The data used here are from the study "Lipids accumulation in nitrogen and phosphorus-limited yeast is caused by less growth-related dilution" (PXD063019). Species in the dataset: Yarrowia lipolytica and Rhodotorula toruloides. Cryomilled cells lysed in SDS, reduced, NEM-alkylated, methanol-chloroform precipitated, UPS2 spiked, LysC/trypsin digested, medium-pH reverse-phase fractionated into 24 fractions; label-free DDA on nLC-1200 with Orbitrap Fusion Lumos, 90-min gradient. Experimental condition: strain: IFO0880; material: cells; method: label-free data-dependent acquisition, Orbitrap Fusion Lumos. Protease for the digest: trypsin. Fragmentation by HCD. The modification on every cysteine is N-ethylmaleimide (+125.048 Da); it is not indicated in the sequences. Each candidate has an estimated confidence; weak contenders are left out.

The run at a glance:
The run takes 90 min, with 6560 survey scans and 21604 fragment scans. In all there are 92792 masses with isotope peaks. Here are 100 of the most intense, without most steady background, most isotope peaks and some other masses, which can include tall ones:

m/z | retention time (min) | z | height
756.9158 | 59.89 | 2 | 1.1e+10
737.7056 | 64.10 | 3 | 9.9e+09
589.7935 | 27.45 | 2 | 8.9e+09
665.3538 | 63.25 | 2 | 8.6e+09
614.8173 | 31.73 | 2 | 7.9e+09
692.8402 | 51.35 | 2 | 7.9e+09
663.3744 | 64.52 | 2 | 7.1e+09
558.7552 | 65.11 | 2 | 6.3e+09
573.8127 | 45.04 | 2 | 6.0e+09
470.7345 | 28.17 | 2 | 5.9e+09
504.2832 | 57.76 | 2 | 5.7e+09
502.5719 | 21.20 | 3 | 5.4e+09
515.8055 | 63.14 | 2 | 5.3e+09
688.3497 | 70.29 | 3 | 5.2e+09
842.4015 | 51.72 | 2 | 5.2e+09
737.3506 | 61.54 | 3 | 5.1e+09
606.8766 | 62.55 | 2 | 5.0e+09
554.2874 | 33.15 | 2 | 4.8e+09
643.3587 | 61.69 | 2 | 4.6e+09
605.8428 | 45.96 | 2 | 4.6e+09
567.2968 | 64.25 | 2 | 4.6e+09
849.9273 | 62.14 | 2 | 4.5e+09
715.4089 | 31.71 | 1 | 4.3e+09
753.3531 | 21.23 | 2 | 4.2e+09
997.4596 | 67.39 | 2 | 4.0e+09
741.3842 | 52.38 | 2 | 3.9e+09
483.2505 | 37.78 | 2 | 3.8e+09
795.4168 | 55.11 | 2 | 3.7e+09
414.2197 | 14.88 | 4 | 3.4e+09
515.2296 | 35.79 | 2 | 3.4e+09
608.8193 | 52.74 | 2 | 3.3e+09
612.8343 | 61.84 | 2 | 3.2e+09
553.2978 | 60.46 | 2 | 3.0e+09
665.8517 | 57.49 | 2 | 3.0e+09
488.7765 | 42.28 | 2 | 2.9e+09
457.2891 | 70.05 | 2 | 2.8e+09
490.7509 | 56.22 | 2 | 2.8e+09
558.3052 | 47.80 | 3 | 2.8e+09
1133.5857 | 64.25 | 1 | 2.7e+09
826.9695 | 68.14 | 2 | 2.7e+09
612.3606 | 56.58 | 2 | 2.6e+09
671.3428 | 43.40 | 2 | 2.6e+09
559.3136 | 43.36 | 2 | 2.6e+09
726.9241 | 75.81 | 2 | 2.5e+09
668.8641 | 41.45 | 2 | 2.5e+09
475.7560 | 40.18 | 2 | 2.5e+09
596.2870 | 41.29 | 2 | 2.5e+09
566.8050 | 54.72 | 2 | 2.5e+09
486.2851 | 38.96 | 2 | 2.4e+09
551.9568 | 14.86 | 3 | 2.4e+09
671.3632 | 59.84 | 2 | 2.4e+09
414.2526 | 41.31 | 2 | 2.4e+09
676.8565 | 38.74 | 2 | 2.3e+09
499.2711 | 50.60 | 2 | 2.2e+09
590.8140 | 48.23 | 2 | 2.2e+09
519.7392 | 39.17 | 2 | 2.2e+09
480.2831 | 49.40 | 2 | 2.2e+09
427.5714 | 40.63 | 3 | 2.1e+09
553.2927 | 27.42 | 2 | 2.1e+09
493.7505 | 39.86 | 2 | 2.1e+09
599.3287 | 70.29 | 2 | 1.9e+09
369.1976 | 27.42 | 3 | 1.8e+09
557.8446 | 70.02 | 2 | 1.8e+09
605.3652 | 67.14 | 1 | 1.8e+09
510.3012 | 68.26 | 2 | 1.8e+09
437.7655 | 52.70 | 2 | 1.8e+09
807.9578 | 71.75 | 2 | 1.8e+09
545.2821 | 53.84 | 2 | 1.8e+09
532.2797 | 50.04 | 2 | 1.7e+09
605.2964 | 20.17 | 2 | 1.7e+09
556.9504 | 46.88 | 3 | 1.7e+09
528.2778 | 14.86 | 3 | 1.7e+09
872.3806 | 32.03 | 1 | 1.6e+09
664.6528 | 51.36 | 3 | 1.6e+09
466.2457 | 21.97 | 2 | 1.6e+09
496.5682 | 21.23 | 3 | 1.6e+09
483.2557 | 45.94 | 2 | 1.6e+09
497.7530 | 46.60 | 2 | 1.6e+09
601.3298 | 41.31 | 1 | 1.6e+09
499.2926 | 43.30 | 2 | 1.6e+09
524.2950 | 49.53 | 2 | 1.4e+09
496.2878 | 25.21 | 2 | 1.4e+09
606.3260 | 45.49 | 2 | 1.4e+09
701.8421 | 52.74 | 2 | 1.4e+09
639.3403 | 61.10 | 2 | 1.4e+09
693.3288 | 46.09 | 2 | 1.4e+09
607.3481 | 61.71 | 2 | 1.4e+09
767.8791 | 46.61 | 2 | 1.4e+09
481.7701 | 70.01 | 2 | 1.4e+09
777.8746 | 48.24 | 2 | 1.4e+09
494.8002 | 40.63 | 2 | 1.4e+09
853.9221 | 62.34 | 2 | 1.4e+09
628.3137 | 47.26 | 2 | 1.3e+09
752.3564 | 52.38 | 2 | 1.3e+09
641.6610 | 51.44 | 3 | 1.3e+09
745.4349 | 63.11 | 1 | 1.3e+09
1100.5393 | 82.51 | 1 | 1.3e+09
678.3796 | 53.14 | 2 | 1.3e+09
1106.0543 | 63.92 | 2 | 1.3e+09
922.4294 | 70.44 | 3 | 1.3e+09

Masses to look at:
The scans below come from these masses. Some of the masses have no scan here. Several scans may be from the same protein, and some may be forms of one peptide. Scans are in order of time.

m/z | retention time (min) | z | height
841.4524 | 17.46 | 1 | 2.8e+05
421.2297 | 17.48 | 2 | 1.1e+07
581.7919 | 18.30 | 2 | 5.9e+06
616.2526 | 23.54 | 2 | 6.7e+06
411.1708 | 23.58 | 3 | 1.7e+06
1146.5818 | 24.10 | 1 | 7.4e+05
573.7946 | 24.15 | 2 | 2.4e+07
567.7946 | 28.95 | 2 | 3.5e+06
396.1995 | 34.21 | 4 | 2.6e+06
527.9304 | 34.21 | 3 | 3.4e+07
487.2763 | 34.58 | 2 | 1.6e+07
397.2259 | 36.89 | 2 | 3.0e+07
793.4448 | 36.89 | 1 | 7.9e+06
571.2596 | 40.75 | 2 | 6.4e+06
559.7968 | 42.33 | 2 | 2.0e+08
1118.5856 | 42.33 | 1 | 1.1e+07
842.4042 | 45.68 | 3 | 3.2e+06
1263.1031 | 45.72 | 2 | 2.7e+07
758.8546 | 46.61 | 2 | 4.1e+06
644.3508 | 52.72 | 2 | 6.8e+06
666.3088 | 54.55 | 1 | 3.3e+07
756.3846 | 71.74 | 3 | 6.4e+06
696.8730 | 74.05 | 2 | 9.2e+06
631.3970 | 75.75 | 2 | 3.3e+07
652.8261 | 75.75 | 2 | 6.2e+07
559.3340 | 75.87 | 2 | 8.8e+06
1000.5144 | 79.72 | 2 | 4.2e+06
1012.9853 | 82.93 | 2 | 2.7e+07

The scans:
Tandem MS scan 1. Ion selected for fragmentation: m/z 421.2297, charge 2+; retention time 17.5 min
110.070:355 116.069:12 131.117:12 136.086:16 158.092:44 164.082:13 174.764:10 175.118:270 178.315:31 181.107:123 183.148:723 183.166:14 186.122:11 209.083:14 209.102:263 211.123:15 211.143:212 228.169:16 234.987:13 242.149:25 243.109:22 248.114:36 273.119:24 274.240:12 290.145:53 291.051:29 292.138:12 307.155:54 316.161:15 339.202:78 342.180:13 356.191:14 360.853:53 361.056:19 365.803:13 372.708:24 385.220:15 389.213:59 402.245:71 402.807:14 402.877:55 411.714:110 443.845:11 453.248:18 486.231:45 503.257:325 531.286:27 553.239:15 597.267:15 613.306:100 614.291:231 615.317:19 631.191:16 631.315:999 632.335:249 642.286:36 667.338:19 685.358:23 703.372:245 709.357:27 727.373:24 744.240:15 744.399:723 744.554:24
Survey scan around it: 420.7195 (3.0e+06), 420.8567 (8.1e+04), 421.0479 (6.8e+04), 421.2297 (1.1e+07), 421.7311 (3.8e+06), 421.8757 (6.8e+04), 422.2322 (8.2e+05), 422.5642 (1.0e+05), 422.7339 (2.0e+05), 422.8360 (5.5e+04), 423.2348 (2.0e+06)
Best candidate: PLQNVDR 99%
Explained peaks:
m/z 158.092: y1-NH3
m/z 175.118: y1
m/z 183.148: a2
m/z 211.143: b2
m/z 242.149: int LQ
m/z 243.109: int QN
m/z 273.119: y2-NH3
m/z 290.145: y2
m/z 307.155: y5-H2O++
m/z 316.161: y5++
m/z 339.202: b3
m/z 356.191: int LQN
m/z 372.708: y6++
m/z 389.213: y3
m/z 453.248: b4
m/z 486.231: y4-NH3
m/z 503.257: y4
m/z 613.306: y5-H2O
m/z 614.291: y5-NH3
m/z 631.315: y5
m/z 667.338: b6
m/z 727.373: y6-NH3
m/z 744.399: y6

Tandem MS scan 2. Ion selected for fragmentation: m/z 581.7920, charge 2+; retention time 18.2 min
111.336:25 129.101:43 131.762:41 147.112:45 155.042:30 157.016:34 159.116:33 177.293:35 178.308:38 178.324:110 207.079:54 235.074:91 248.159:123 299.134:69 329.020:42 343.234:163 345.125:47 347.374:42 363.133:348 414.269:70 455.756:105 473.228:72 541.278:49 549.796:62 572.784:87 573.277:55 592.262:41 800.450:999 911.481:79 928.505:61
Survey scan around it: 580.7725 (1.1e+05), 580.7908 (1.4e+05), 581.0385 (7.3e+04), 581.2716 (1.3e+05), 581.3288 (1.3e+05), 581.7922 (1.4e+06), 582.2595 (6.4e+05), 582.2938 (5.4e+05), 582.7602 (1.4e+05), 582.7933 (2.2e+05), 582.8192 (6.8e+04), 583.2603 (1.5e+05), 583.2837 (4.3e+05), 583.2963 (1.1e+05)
Best candidate: M(+15.99)SQPTSTAPVK 99%
Explained peaks:
m/z 129.101: y1-H2O
m/z 147.112: y1
m/z 207.079: a2
m/z 235.074: b2
m/z 299.134: b3-CH4SO
m/z 343.234: y3
m/z 345.125: b3-H2O
m/z 363.133: b3
m/z 414.269: y4
m/z 455.756: y9-H2O++
m/z 572.784: p-H2O++
m/z 573.277: p-NH3++
m/z 800.450: y8
m/z 911.481: y9-NH3
m/z 928.505: y9

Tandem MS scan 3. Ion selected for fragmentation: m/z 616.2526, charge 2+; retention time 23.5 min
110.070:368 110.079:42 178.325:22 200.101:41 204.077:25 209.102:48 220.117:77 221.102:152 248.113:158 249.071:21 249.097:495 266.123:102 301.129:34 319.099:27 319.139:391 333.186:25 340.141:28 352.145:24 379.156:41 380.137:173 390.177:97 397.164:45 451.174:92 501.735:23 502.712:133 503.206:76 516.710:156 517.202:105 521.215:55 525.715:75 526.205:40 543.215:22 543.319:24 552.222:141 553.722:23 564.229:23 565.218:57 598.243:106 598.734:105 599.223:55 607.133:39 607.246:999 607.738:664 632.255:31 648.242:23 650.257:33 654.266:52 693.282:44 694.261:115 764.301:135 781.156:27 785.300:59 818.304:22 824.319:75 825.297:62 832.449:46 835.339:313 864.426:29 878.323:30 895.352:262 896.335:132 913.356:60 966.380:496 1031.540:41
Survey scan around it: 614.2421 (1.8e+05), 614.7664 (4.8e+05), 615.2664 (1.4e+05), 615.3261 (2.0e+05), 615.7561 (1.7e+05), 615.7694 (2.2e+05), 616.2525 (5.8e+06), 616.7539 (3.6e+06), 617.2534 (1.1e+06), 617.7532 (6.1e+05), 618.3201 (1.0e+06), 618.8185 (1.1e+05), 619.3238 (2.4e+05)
Best candidate: QHMANEMAHY 99%
Explained peaks:
m/z 110.070: immonium H
m/z 209.102: int AH
m/z 248.113: b2-H2O
m/z 249.097: b2-NH3
m/z 266.123: b2
m/z 301.129: y2-H2O
m/z 319.139: y2
m/z 340.141: int HMA
m/z 379.156: b3-H2O
m/z 380.137: b3-NH3
m/z 390.177: y3
m/z 397.164: b3
m/z 451.174: b4-NH3
m/z 503.206: y4-H2O
m/z 516.710: b9-H2O++
m/z 517.202: b9-NH3++
m/z 521.215: y4
m/z 525.715: b9++
m/z 543.215: y9-H2O++
m/z 552.222: y9++
m/z 564.229: b5-H2O
m/z 565.218: b5-NH3
m/z 607.246: p-H2O++
m/z 607.738: p-NH3++
m/z 650.257: y5
m/z 693.282: b6-H2O
m/z 694.261: b6-NH3
m/z 764.301: y6
m/z 818.304: y7-NH3
m/z 824.319: b7-H2O
m/z 825.297: b7-NH3
m/z 835.339: y7
m/z 895.352: b8-H2O
m/z 896.335: b8-NH3
m/z 913.356: b8
m/z 966.380: y8

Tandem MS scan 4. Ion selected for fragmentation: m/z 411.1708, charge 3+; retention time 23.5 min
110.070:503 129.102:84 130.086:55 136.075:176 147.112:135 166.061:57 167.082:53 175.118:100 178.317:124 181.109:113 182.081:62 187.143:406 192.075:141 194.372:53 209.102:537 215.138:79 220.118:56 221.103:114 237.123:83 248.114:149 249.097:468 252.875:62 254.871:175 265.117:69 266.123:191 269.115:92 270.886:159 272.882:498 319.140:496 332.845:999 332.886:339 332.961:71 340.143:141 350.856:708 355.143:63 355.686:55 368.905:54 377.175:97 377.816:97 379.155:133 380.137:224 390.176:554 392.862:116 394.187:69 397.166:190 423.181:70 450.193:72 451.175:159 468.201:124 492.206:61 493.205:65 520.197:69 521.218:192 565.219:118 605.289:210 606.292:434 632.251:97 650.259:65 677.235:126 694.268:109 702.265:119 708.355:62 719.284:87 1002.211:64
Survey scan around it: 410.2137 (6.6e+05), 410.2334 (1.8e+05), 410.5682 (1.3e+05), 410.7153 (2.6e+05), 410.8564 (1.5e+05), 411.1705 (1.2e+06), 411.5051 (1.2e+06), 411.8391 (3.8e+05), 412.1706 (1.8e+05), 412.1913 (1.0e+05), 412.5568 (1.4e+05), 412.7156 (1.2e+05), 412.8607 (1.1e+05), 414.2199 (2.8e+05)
The same neutral mass as scan 3, at another charge and at about the same time. Recurring here: that scan's b2, b3, y2, y3, y4 and y5.
Best candidate: QHMANEMAHY 99%
Explained peaks:
m/z 110.070: immonium H
m/z 136.075: immonium Y
m/z 182.081: y1
m/z 248.114: b2-H2O
m/z 249.097: b2-NH3
m/z 266.123: b2
m/z 319.140: y2
m/z 340.143: int HMA
m/z 379.155: b3-H2O
m/z 380.137: b3-NH3
m/z 390.176: y3
m/z 397.166: b3
m/z 450.193: b4-H2O
m/z 451.175: b4-NH3
m/z 468.201: b4
m/z 521.218: y4
m/z 565.219: b5-NH3
m/z 632.251: y5-H2O
m/z 650.259: y5
m/z 694.268: b6-NH3

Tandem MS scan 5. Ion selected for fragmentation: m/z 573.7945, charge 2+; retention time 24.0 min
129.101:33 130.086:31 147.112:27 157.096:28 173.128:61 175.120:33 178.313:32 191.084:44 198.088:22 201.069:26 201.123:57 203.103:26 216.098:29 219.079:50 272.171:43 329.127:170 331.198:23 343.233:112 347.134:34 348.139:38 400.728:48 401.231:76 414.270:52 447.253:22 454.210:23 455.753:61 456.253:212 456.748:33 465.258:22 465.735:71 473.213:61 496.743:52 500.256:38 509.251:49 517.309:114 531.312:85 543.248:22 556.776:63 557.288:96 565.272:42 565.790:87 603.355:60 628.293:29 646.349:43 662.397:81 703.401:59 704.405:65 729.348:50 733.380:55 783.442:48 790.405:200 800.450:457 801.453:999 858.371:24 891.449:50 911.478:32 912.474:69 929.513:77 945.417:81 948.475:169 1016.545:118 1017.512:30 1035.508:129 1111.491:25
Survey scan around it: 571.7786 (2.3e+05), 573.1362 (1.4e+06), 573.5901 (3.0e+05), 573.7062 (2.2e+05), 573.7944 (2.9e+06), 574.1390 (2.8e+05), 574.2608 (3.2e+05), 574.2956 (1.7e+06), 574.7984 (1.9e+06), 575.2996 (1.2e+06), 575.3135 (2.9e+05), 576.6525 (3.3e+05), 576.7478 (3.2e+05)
Compared with scan 2, the neutral mass is about 16.00 Da lighter. Recurring here: scan 2's y1, y3, y4 and y8. Moved by the same mass: that scan's b2 to 219.079, b3 to 347.134.
Best candidate: MSQPTSTAPVK 99%
Explained peaks:
m/z 129.101: y1-H2O
m/z 130.086: y1-NH3
m/z 147.112: y1
m/z 191.084: a2
m/z 201.069: b2-H2O
m/z 219.079: b2
m/z 329.127: b3-H2O
m/z 343.233: y3
m/z 347.134: b3
m/z 400.728: y8++
m/z 414.270: y4
m/z 455.753: y9-H2O++
m/z 703.401: y7
m/z 800.450: y8
m/z 911.478: y9-NH3

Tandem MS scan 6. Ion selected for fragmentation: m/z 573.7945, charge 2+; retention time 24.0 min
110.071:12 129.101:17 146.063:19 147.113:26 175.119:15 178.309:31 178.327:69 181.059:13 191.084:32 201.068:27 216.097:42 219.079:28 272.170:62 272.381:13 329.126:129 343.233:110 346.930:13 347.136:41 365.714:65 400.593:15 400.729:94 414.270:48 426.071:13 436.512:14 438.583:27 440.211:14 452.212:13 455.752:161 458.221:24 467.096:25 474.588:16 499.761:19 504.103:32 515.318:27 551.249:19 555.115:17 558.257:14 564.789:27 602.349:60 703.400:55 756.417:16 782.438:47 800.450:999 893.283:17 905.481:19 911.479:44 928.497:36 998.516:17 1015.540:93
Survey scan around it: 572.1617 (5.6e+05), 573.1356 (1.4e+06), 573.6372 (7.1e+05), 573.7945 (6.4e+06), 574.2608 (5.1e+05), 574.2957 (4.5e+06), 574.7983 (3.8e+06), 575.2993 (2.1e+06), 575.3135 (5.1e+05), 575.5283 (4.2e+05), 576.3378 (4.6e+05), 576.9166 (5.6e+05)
Same precursor as scan 5 and at about the same time. Shared peaks include scan 5's b2, b3, y1, y3, y4, y7, y8 and y8++.
Best candidate: MSQPTSTAPVK 99%
Explained peaks:
m/z 129.101: y1-H2O
m/z 147.113: y1
m/z 191.084: a2
m/z 201.068: b2-H2O
m/z 216.097: int SQ
m/z 219.079: b2
m/z 329.126: b3-H2O
m/z 343.233: y3
m/z 347.136: b3
m/z 400.729: y8++
m/z 414.270: y4
m/z 455.752: y9-H2O++
m/z 458.221: int PTSTA
m/z 499.761: y10-NH3++
m/z 515.318: y5
m/z 564.789: p-H2O++
m/z 602.349: y6
m/z 703.400: y7
m/z 782.438: y8-H2O
m/z 800.450: y8
m/z 911.479: y9-NH3
m/z 998.516: y10-NH3
m/z 1015.540: y10

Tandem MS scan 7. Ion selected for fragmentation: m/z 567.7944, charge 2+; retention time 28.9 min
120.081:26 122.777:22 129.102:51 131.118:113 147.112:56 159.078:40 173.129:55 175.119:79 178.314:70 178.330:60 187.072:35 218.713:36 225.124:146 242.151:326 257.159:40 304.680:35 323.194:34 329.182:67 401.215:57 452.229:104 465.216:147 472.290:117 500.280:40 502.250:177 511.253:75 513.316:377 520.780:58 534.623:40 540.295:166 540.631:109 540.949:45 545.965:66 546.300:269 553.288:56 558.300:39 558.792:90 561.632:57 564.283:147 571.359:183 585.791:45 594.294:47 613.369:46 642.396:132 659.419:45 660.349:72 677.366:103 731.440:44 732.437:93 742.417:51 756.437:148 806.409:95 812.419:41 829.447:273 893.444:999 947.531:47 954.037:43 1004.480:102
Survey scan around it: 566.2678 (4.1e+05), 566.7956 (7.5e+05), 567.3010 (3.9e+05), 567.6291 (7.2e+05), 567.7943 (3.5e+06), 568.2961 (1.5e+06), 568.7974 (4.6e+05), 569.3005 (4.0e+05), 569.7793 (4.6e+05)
Best candidate: IQSELVNM(+15.99)GK 99%
Explained peaks:
m/z 129.102: y1-H2O
m/z 147.112: y1
m/z 225.124: b2-NH3
m/z 242.151: b2
m/z 329.182: b3
m/z 401.215: y4-CH4SO
m/z 465.216: y4
m/z 502.250: y9-H2O++
m/z 511.253: y9++
m/z 558.792: p-H2O++
m/z 564.283: y5
m/z 613.369: y6-CH4SO
m/z 677.366: y6
m/z 806.409: y7
m/z 829.447: y8-CH4SO
m/z 893.444: y8
m/z 1004.480: y9-NH3

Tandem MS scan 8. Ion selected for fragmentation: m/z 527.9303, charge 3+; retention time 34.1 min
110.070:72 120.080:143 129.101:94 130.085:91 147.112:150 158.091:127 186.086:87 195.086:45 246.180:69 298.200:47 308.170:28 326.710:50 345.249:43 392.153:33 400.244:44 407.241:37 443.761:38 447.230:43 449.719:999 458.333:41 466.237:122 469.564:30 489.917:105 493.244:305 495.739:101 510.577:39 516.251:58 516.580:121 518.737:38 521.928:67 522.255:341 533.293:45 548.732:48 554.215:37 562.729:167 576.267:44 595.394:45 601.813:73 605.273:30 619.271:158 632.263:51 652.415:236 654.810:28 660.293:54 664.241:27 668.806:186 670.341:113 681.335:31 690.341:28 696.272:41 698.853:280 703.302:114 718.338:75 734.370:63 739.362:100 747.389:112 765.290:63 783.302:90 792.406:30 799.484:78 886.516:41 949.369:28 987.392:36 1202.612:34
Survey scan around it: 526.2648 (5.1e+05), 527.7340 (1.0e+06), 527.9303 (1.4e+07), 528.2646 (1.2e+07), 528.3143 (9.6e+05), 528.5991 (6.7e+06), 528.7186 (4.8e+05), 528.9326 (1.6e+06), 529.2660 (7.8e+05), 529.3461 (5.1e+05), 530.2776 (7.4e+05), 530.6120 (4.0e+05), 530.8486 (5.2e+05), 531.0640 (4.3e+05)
Best candidate: NAGHDSNSFGHLVVK 99%
Explained peaks:
m/z 110.070: immonium H
m/z 120.080: immonium F
m/z 129.101: y1-H2O
m/z 130.085: y1-NH3
m/z 147.112: y1
m/z 158.091: a2
m/z 186.086: b2
m/z 195.086: int GH
m/z 246.180: y2
m/z 298.200: y5++
m/z 308.170: int GHL
m/z 326.710: y6++
m/z 345.249: y3
m/z 392.153: b8++
m/z 400.244: y7++
m/z 407.241: int GHLV
m/z 443.761: y8++
m/z 447.230: y12+++
m/z 458.333: y4
m/z 466.237: y13+++
m/z 489.917: y14+++
m/z 521.928: p-H2O+++
m/z 522.255: p-NH3+++
m/z 554.215: b11-NH3++
m/z 562.729: b11++
m/z 595.394: y5
m/z 601.813: y11++
m/z 619.271: b12++
m/z 652.415: y6
m/z 660.293: b13-NH3++
m/z 668.806: b13++
m/z 670.341: y12++
m/z 690.341: y13-NH3++
m/z 696.272: b7
m/z 698.853: y13++
m/z 718.338: b14++
m/z 734.370: y14++
m/z 765.290: b8-H2O
m/z 783.302: b8
m/z 799.484: y7
m/z 886.516: y8
m/z 987.392: b10
m/z 1202.612: y11

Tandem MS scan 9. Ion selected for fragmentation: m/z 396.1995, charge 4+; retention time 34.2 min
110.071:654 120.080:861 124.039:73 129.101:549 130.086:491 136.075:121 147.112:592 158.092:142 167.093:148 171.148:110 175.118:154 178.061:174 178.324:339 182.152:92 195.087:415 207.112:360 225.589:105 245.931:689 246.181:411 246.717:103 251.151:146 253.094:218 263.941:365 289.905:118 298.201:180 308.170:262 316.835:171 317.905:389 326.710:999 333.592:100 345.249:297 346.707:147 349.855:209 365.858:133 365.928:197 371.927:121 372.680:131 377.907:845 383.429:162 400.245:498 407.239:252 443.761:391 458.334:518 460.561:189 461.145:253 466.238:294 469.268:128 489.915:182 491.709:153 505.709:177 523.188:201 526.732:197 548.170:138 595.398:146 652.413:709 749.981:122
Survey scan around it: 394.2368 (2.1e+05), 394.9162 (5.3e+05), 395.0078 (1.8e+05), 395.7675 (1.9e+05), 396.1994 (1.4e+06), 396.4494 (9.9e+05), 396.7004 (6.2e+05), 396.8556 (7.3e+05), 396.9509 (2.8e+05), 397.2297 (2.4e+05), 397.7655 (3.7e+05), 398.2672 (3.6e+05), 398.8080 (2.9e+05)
The same neutral mass as scan 8, at another charge and at about the same time. Recurring here: that scan's y5, y5++, y6, y6++, y7++, y8++, y13+++ and y14+++.
Best candidate: NAGHDSNSFGHLVVK 99%
Explained peaks:
m/z 110.071: immonium H
m/z 120.080: immonium F
m/z 129.101: y1-H2O
m/z 130.086: y1-NH3
m/z 147.112: y1
m/z 158.092: a2
m/z 167.093: int GH-CO
m/z 195.087: int GH
m/z 246.181: y2
m/z 251.151: int HL
m/z 253.094: int HD
m/z 298.201: y5++
m/z 308.170: int GHL
m/z 326.710: y6++
m/z 345.249: y3
m/z 400.245: y7++
m/z 407.239: int GHLV
m/z 443.761: y8++
m/z 458.334: y4
m/z 466.238: y13+++
m/z 489.915: y14+++
m/z 595.398: y5
m/z 652.413: y6

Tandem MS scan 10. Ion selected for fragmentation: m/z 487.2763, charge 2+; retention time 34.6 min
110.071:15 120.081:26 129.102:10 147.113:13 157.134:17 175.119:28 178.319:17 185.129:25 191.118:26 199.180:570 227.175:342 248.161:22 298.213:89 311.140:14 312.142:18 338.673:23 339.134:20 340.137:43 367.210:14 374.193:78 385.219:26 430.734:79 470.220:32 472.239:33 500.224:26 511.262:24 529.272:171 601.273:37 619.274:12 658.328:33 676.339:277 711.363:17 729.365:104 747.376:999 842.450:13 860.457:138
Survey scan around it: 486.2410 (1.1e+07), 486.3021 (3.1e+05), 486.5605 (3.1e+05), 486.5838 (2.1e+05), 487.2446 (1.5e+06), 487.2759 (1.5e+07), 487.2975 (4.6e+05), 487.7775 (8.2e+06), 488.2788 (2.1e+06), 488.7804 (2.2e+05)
Best candidate: LLAFGSHTK 99%
Explained peaks:
m/z 110.071: immonium H
m/z 120.081: immonium F
m/z 129.102: y1-H2O
m/z 147.113: y1
m/z 157.134: int LA-CO
m/z 185.129: int LA
m/z 199.180: a2
m/z 227.175: b2
m/z 248.161: y2
m/z 298.213: b3
m/z 338.673: y6++
m/z 367.210: y3-H2O
m/z 374.193: y7++
m/z 385.219: y3
m/z 430.734: y8++
m/z 511.262: y5-H2O
m/z 529.272: y5
m/z 658.328: y6-H2O
m/z 676.339: y6
m/z 729.365: y7-H2O
m/z 747.376: y7
m/z 842.450: y8-H2O
m/z 860.457: y8

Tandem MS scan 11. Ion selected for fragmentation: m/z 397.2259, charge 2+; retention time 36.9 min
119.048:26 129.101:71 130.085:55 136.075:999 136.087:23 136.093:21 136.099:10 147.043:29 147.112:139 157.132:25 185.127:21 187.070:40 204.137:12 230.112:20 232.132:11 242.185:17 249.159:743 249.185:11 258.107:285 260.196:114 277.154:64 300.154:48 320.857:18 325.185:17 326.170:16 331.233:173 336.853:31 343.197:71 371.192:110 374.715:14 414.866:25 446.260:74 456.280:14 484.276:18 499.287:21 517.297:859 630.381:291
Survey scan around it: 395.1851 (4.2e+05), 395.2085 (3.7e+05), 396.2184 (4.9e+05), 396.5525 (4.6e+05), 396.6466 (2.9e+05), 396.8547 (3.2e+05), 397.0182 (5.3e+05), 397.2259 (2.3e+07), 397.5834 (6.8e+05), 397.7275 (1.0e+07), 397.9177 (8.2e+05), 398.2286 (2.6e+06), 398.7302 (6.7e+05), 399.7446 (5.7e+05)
Best candidate: YIADALK 98%
Explained peaks:
m/z 129.101: y1-H2O
m/z 130.085: y1-NH3
m/z 136.075: immonium Y
m/z 147.112: y1
m/z 157.132: int IA-CO
m/z 185.127: int IA
m/z 187.070: int AD
m/z 242.185: y2-H2O
m/z 249.159: a2
m/z 258.107: int ADA
m/z 260.196: y2
m/z 277.154: b2
m/z 300.154: int IAD
m/z 331.233: y3
m/z 371.192: int IADA
m/z 446.260: y4
m/z 499.287: y5-H2O
m/z 517.297: y5
m/z 630.381: y6

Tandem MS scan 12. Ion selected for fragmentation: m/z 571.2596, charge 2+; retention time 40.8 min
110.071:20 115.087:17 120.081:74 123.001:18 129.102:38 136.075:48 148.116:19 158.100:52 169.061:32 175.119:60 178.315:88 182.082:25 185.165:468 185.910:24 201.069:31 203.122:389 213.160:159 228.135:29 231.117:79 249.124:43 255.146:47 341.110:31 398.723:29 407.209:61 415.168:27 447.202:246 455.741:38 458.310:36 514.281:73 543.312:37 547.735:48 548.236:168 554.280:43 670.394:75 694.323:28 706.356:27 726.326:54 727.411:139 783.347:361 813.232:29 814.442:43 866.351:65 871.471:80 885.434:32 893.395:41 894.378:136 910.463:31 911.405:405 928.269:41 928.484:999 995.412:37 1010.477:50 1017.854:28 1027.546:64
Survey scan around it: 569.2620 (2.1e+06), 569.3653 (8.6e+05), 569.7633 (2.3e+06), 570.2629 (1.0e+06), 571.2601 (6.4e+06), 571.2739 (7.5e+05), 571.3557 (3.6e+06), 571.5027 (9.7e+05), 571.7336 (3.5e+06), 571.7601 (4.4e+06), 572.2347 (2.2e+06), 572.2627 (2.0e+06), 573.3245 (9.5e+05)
Best candidate: MVQGGDFTMR 99%
Explained peaks:
m/z 120.081: immonium F
m/z 175.119: y1
m/z 203.122: a2
m/z 231.117: b2
m/z 407.209: y3
m/z 447.202: y8-H2O++
m/z 554.280: y4
m/z 726.326: y6
m/z 783.347: y7
m/z 893.395: y8-H2O
m/z 894.378: y8-NH3
m/z 911.405: y8
m/z 1010.477: y9

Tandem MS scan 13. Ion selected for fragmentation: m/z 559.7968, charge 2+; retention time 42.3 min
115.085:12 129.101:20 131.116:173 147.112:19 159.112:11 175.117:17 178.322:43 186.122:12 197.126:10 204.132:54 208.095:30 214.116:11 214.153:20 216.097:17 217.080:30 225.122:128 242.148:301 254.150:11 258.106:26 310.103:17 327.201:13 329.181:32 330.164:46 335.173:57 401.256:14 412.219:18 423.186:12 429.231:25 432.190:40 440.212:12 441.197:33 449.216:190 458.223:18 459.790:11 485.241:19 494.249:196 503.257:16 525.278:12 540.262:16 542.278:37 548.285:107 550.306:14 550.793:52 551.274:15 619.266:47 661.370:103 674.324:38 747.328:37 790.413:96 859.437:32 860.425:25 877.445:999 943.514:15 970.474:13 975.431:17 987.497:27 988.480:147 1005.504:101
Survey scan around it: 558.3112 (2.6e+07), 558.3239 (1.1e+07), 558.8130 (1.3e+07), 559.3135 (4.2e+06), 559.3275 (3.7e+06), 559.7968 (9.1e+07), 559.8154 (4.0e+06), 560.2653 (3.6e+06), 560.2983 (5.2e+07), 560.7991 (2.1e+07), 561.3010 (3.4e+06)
Against scan 7, this peptide measures about 16.00 Da lighter. Shared peaks include scan 7's b2, b3 and y1. Shifted by that mass: that scan's y4 to 449.216, y5 to 548.285, y6 to 661.370, y7 to 790.413, y8 to 877.445.
Best candidate: IQSELVNMGK 99%
Explained peaks:
m/z 129.101: y1-H2O
m/z 147.112: y1
m/z 186.122: y2-H2O
m/z 204.132: y2
m/z 214.116: int VN
m/z 214.153: a2
m/z 216.097: int QS
m/z 217.080: int SE
m/z 225.122: b2-NH3
m/z 242.148: b2
m/z 327.201: int LVN
m/z 329.181: b3
m/z 330.164: int SEL
m/z 335.173: y3
m/z 429.231: int SELV
m/z 432.190: y4-NH3
m/z 440.212: b4-H2O
m/z 441.197: b4-NH3
m/z 449.216: y4
m/z 458.223: b4
m/z 494.249: y9-H2O++
m/z 503.257: y9++
m/z 548.285: y5
m/z 550.793: p-H2O++
m/z 661.370: y6
m/z 790.413: y7
m/z 859.437: y8-H2O
m/z 860.425: y8-NH3
m/z 877.445: y8
m/z 987.497: y9-H2O
m/z 988.480: y9-NH3
m/z 1005.504: y9

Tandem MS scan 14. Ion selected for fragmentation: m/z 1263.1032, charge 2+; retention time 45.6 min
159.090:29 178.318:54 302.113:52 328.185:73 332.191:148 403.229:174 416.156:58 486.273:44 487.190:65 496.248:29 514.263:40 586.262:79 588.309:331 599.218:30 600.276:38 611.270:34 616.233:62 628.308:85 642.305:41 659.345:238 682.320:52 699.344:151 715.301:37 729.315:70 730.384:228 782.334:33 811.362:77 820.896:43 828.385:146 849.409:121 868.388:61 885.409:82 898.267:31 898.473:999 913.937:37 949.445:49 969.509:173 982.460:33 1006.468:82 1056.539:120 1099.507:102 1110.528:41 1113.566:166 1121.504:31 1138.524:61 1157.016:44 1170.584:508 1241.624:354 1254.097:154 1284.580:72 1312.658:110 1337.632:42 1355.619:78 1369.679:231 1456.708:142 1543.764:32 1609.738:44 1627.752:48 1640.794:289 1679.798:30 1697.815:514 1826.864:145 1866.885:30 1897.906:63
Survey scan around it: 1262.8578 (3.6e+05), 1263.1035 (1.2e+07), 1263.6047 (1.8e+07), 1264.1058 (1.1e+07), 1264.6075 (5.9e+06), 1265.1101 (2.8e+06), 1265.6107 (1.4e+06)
Best candidate: IVDWNAEGPSSGAAGGSAPAAAGQAGQK 99%
Explained peaks:
m/z 159.090: immonium W
m/z 302.113: int DW
m/z 328.185: b3
m/z 332.191: y3
m/z 403.229: y4
m/z 416.156: int DWN
m/z 486.273: a4
m/z 487.190: int DWNA
m/z 496.248: b4-H2O
m/z 514.263: b4
m/z 588.309: y6
m/z 628.308: b5
m/z 659.345: y7
m/z 682.320: b6-NH3
m/z 699.344: b6
m/z 730.384: y8
m/z 811.362: b7-NH3
m/z 820.896: y20++
m/z 828.385: b7
m/z 849.409: y21++
m/z 868.388: b8-NH3
m/z 885.409: b8
m/z 898.473: y10
m/z 913.937: y22++
m/z 949.445: y23++
m/z 969.509: y11
m/z 982.460: b9
m/z 1006.468: y24++
m/z 1056.539: y12
m/z 1099.507: y25++
m/z 1113.566: y13
m/z 1138.524: b11-H2O
m/z 1157.016: y26++
m/z 1170.584: y14
m/z 1241.624: y15
m/z 1254.097: p-H2O++
m/z 1284.580: b13
m/z 1312.658: y16
m/z 1355.619: b14
m/z 1369.679: y17
m/z 1456.708: y18
m/z 1640.794: y20
m/z 1679.798: y21-H2O
m/z 1697.815: y21
m/z 1826.864: y22
m/z 1897.906: y23

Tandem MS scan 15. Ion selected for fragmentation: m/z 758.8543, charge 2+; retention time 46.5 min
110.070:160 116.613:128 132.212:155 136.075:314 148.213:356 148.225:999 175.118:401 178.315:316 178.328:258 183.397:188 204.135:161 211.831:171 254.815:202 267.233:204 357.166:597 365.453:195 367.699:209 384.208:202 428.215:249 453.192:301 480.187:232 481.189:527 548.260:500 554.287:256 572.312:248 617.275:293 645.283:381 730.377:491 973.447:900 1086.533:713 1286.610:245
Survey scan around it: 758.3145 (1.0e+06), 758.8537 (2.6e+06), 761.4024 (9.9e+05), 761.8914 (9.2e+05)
Best candidate: no confident match

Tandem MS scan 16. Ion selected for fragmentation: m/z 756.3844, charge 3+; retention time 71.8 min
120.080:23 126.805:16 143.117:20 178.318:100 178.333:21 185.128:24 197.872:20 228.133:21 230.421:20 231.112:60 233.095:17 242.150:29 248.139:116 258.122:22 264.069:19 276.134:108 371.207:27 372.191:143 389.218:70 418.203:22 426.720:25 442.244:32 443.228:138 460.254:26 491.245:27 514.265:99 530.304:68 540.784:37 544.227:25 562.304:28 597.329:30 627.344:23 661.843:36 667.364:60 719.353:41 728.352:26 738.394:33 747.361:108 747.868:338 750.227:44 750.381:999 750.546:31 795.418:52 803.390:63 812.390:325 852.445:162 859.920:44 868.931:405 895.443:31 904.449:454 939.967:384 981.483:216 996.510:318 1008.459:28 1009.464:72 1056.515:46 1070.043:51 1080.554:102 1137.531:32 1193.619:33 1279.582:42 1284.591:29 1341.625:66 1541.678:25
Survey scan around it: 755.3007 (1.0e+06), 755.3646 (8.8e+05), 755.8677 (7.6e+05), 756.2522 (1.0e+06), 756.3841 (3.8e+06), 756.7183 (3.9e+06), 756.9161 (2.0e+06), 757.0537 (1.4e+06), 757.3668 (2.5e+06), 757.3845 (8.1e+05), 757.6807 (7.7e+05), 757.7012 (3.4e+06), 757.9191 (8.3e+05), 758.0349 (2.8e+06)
Best candidate: QFLAALEGDELVEGGAHGQGLR 99%
Explained peaks:
m/z 120.080: immonium F
m/z 185.128: int LA
m/z 248.139: a2
m/z 258.122: b2-H2O
m/z 276.134: b2
m/z 371.207: b3-H2O
m/z 372.191: b3-NH3
m/z 389.218: b3
m/z 426.720: y9++
m/z 442.244: b4-H2O
m/z 443.228: b4-NH3
m/z 460.254: b4
m/z 491.245: y10++
m/z 514.265: b5-NH3
m/z 530.304: y5
m/z 540.784: y11++
m/z 627.344: b6-NH3
m/z 661.843: y13++
m/z 667.364: y6
m/z 719.353: y14++
m/z 738.394: y7
m/z 747.868: y15++
m/z 750.381: p-H2O+++
m/z 795.418: y8
m/z 803.390: y16-H2O++
m/z 812.390: y16++
m/z 852.445: y9
m/z 859.920: y17-H2O++
m/z 868.931: y17++
m/z 895.443: y18-H2O++
m/z 904.449: y18++
m/z 939.967: y19++
m/z 981.483: y10
m/z 996.510: y20++
m/z 1070.043: y21++
m/z 1080.554: y11

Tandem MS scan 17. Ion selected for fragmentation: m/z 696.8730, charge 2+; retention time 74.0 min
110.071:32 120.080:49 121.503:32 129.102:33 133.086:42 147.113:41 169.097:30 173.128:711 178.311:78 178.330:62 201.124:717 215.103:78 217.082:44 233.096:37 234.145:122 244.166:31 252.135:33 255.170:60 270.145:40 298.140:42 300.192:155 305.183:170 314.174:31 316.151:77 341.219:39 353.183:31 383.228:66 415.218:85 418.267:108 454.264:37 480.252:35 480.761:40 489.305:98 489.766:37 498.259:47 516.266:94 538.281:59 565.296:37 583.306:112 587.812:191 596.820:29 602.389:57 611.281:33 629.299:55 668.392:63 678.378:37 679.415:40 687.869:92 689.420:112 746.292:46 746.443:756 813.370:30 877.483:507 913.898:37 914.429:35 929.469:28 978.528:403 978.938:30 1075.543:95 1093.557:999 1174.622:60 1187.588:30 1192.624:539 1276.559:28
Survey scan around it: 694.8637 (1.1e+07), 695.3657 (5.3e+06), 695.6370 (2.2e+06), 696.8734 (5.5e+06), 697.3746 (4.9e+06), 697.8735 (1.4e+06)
Best candidate: SLVDTMGSLALASK 99%
Explained peaks:
m/z 129.102: y1-H2O
m/z 147.113: y1
m/z 173.128: a2
m/z 201.124: b2
m/z 215.103: int VD
m/z 217.082: int DT
m/z 233.096: int TM
m/z 234.145: y2
m/z 298.140: int VDT-H2O
m/z 300.192: b3
m/z 305.183: y3
m/z 316.151: int VDT
m/z 415.218: b4
m/z 418.267: y4
m/z 480.761: y10-H2O++
m/z 489.305: y5
m/z 489.766: y10++
m/z 498.259: b5-H2O
m/z 516.266: b5
m/z 538.281: y11-H2O++
m/z 587.812: y12-H2O++
m/z 596.820: y12++
m/z 602.389: y6
m/z 629.299: b6-H2O
m/z 687.869: p-H2O++
m/z 689.420: y7
m/z 746.443: y8
m/z 877.483: y9
m/z 978.528: y10
m/z 1075.543: y11-H2O
m/z 1093.557: y11
m/z 1174.622: y12-H2O
m/z 1192.624: y12

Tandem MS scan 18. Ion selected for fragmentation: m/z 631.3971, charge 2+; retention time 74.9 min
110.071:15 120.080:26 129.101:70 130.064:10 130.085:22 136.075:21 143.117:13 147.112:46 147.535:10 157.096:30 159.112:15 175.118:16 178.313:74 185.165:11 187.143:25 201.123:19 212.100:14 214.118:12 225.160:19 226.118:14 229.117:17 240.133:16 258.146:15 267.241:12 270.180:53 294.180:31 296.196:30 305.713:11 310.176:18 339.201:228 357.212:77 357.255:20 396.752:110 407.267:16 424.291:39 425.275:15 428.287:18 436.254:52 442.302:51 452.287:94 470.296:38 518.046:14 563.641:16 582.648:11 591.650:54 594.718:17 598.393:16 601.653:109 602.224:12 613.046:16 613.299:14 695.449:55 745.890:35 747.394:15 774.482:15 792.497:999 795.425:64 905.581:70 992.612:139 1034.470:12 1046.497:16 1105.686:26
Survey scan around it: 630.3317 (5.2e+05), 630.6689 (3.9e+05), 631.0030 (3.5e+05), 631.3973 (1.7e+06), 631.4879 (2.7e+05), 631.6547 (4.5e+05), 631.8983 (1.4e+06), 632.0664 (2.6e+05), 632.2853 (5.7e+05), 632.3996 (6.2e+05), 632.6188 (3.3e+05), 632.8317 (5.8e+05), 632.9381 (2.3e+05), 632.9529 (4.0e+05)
Best candidate: GVLSLPPAVAPIK 99%
Explained peaks:
m/z 129.101: a2
m/z 130.085: y1-NH3
m/z 147.112: y1
m/z 157.096: b2
m/z 201.123: int LS
m/z 270.180: b3
m/z 339.201: b4-H2O
m/z 357.212: b4
m/z 357.255: y3
m/z 396.752: y8++
m/z 428.287: y4
m/z 436.254: int PPAVA
m/z 442.302: a5
m/z 452.287: b5-H2O
m/z 470.296: b5
m/z 598.393: y6
m/z 695.449: y7
m/z 792.497: y8
m/z 905.581: y9
m/z 992.612: y10
m/z 1105.686: y11

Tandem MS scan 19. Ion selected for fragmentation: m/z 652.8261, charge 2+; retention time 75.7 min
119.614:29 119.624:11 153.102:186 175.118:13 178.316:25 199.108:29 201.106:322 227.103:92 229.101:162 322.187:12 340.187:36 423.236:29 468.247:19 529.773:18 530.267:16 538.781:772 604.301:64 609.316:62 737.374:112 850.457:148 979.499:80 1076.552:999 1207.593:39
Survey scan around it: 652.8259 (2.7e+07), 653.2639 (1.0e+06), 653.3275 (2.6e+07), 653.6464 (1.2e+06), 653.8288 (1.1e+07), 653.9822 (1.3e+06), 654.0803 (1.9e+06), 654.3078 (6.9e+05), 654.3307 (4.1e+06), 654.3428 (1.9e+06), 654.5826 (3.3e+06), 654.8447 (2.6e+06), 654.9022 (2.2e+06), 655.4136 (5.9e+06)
Best candidate: PMPEIQWTFR 99%
Explained peaks:
m/z 175.118: y1
m/z 199.108: int PE-CO
m/z 201.106: a2
m/z 227.103: int PE
m/z 229.101: b2
m/z 322.187: y2
m/z 340.187: int PEI
m/z 423.236: y3
m/z 468.247: int PEIQ
m/z 529.773: y8-H2O++
m/z 530.267: y8-NH3++
m/z 538.781: y8++
m/z 604.301: y9++
m/z 609.316: y4
m/z 737.374: y5
m/z 850.457: y6
m/z 979.499: y7
m/z 1076.552: y8
m/z 1207.593: y9

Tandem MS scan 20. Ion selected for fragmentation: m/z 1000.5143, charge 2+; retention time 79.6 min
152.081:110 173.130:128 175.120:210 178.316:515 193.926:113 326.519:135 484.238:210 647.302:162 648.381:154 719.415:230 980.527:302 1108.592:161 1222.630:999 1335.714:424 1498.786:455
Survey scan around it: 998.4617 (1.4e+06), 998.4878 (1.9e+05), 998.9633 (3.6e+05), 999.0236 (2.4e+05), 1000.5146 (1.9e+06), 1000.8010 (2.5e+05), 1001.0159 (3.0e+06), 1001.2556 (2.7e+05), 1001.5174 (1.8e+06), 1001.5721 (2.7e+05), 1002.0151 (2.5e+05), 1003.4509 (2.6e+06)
Best candidate: SLEATYINQNFAFQVVR 99%
Explained peaks:
m/z 173.130: a2
m/z 175.120: y1
m/z 484.238: b5-H2O
m/z 647.302: b6-H2O
m/z 648.381: y5
m/z 719.415: y6
m/z 980.527: y8
m/z 1108.592: y9
m/z 1222.630: y10
m/z 1335.714: y11
m/z 1498.786: y12

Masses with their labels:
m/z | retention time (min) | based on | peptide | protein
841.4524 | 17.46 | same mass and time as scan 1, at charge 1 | PLQNVDR | Eukaryotic translation initiation factor 3 subunit D (A0A0K3CDI2)
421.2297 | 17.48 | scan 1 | PLQNVDR | Eukaryotic translation initiation factor 3 subunit D (A0A0K3CDI2)
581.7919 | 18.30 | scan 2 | M(+15.99)SQPTSTAPVK | glycine--tRNA ligase (A0A2T0A7F7)
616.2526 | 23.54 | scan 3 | QHMANEMAHY | glycine--tRNA ligase (A0A2T0A7F7)
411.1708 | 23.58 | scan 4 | QHMANEMAHY | glycine--tRNA ligase (A0A2T0A7F7)
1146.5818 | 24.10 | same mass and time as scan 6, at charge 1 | MSQPTSTAPVK | glycine--tRNA ligase (A0A2T0A7F7)
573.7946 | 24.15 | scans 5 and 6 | MSQPTSTAPVK | glycine--tRNA ligase (A0A2T0A7F7)
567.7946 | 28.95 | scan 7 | IQSELVNM(+15.99)GK | a variant or close relative of RHTO0S10e07536g1_1 (A0A061B5Q5)
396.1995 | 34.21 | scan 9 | NAGHDSNSFGHLVVK | RHTO0S10e07536g1_1 (A0A061B5Q5)
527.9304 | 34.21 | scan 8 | NAGHDSNSFGHLVVK | RHTO0S10e07536g1_1 (A0A061B5Q5)
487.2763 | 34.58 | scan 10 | LLAFGSHTK | RHTO0S10e07536g1_1 (A0A061B5Q5)
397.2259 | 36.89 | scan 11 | YIADALK | RHTO0S10e07536g1_1 (A0A061B5Q5)
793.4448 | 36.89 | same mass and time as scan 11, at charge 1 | YIADALK | RHTO0S10e07536g1_1 (A0A061B5Q5)
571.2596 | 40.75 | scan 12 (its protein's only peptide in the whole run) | MVQGGDFTMR | peptidylprolyl isomerase (A0A511KLS9) (rests on one peptide)
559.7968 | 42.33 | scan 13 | IQSELVNMGK | a variant or close relative of RHTO0S10e07536g1_1 (A0A061B5Q5)
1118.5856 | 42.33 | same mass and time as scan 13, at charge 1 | IQSELVNMGK | a variant or close relative of RHTO0S10e07536g1_1 (A0A061B5Q5)
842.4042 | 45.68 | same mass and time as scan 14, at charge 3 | IVDWNAEGPSSGAAGGSAPAAAGQAGQK | Eukaryotic translation initiation factor 3 subunit D (A0A0K3CDI2)
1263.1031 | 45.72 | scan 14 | IVDWNAEGPSSGAAGGSAPAAAGQAGQK | Eukaryotic translation initiation factor 3 subunit D (A0A0K3CDI2)
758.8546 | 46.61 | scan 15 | unknown | -
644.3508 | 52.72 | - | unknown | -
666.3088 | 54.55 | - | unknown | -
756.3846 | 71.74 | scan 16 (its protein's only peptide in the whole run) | QFLAALEGDELVEGGAHGQGLR | BY PROTMAP: gi|472585678|gb|EMS23229.1| GDP-fucose protein O-fucosyltransferase family protein [Rhodosporidium toruloides NP11] gi|647400635|emb|CDR46295.1| RHTO0S12e02520g1_1 [Rhodosporidium torul... (A0A0K3CQJ8) (rests on one peptide)
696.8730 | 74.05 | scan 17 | SLVDTMGSLALASK | RHTO0S10e07536g1_1 (A0A061B5Q5)
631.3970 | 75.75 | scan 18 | GVLSLPPAVAPIK | glycine--tRNA ligase (A0A2T0A7F7)
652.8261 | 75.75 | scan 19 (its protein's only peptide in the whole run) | PMPEIQWTFR | Proteophosphoglycan ppg4 (A0A0K3CPG4) (rests on one peptide)
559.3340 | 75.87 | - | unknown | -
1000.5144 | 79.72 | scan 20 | SLEATYINQNFAFQVVR | Eukaryotic translation initiation factor 3 subunit D (A0A0K3CDI2)
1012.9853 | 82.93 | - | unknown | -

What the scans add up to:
- Scans 1, 14 and 20: 3 peptides of Eukaryotic translation initiation factor 3 subunit D (FGENESH: predicted gene_5.16, A0A0K3CDI2). These scans cover residues 47-74, 260-266 and 359-375 of its 605 residues.
- Scans 2, 3, 4, 5, 6 and 18: 3 peptides of glycine--tRNA ligase (AAT19DRAFT_15504, A0A2T0A7F7). These scans cover residues 73-83, 430-439 and 602-614 of its 729 residues.
- Scans 7, 8, 9, 10, 11, 13 and 17: 5 peptides of RHTO0S10e07536g1_1 (RHTO0S_10e07536g, A0A061B5Q5) or of its close relatives.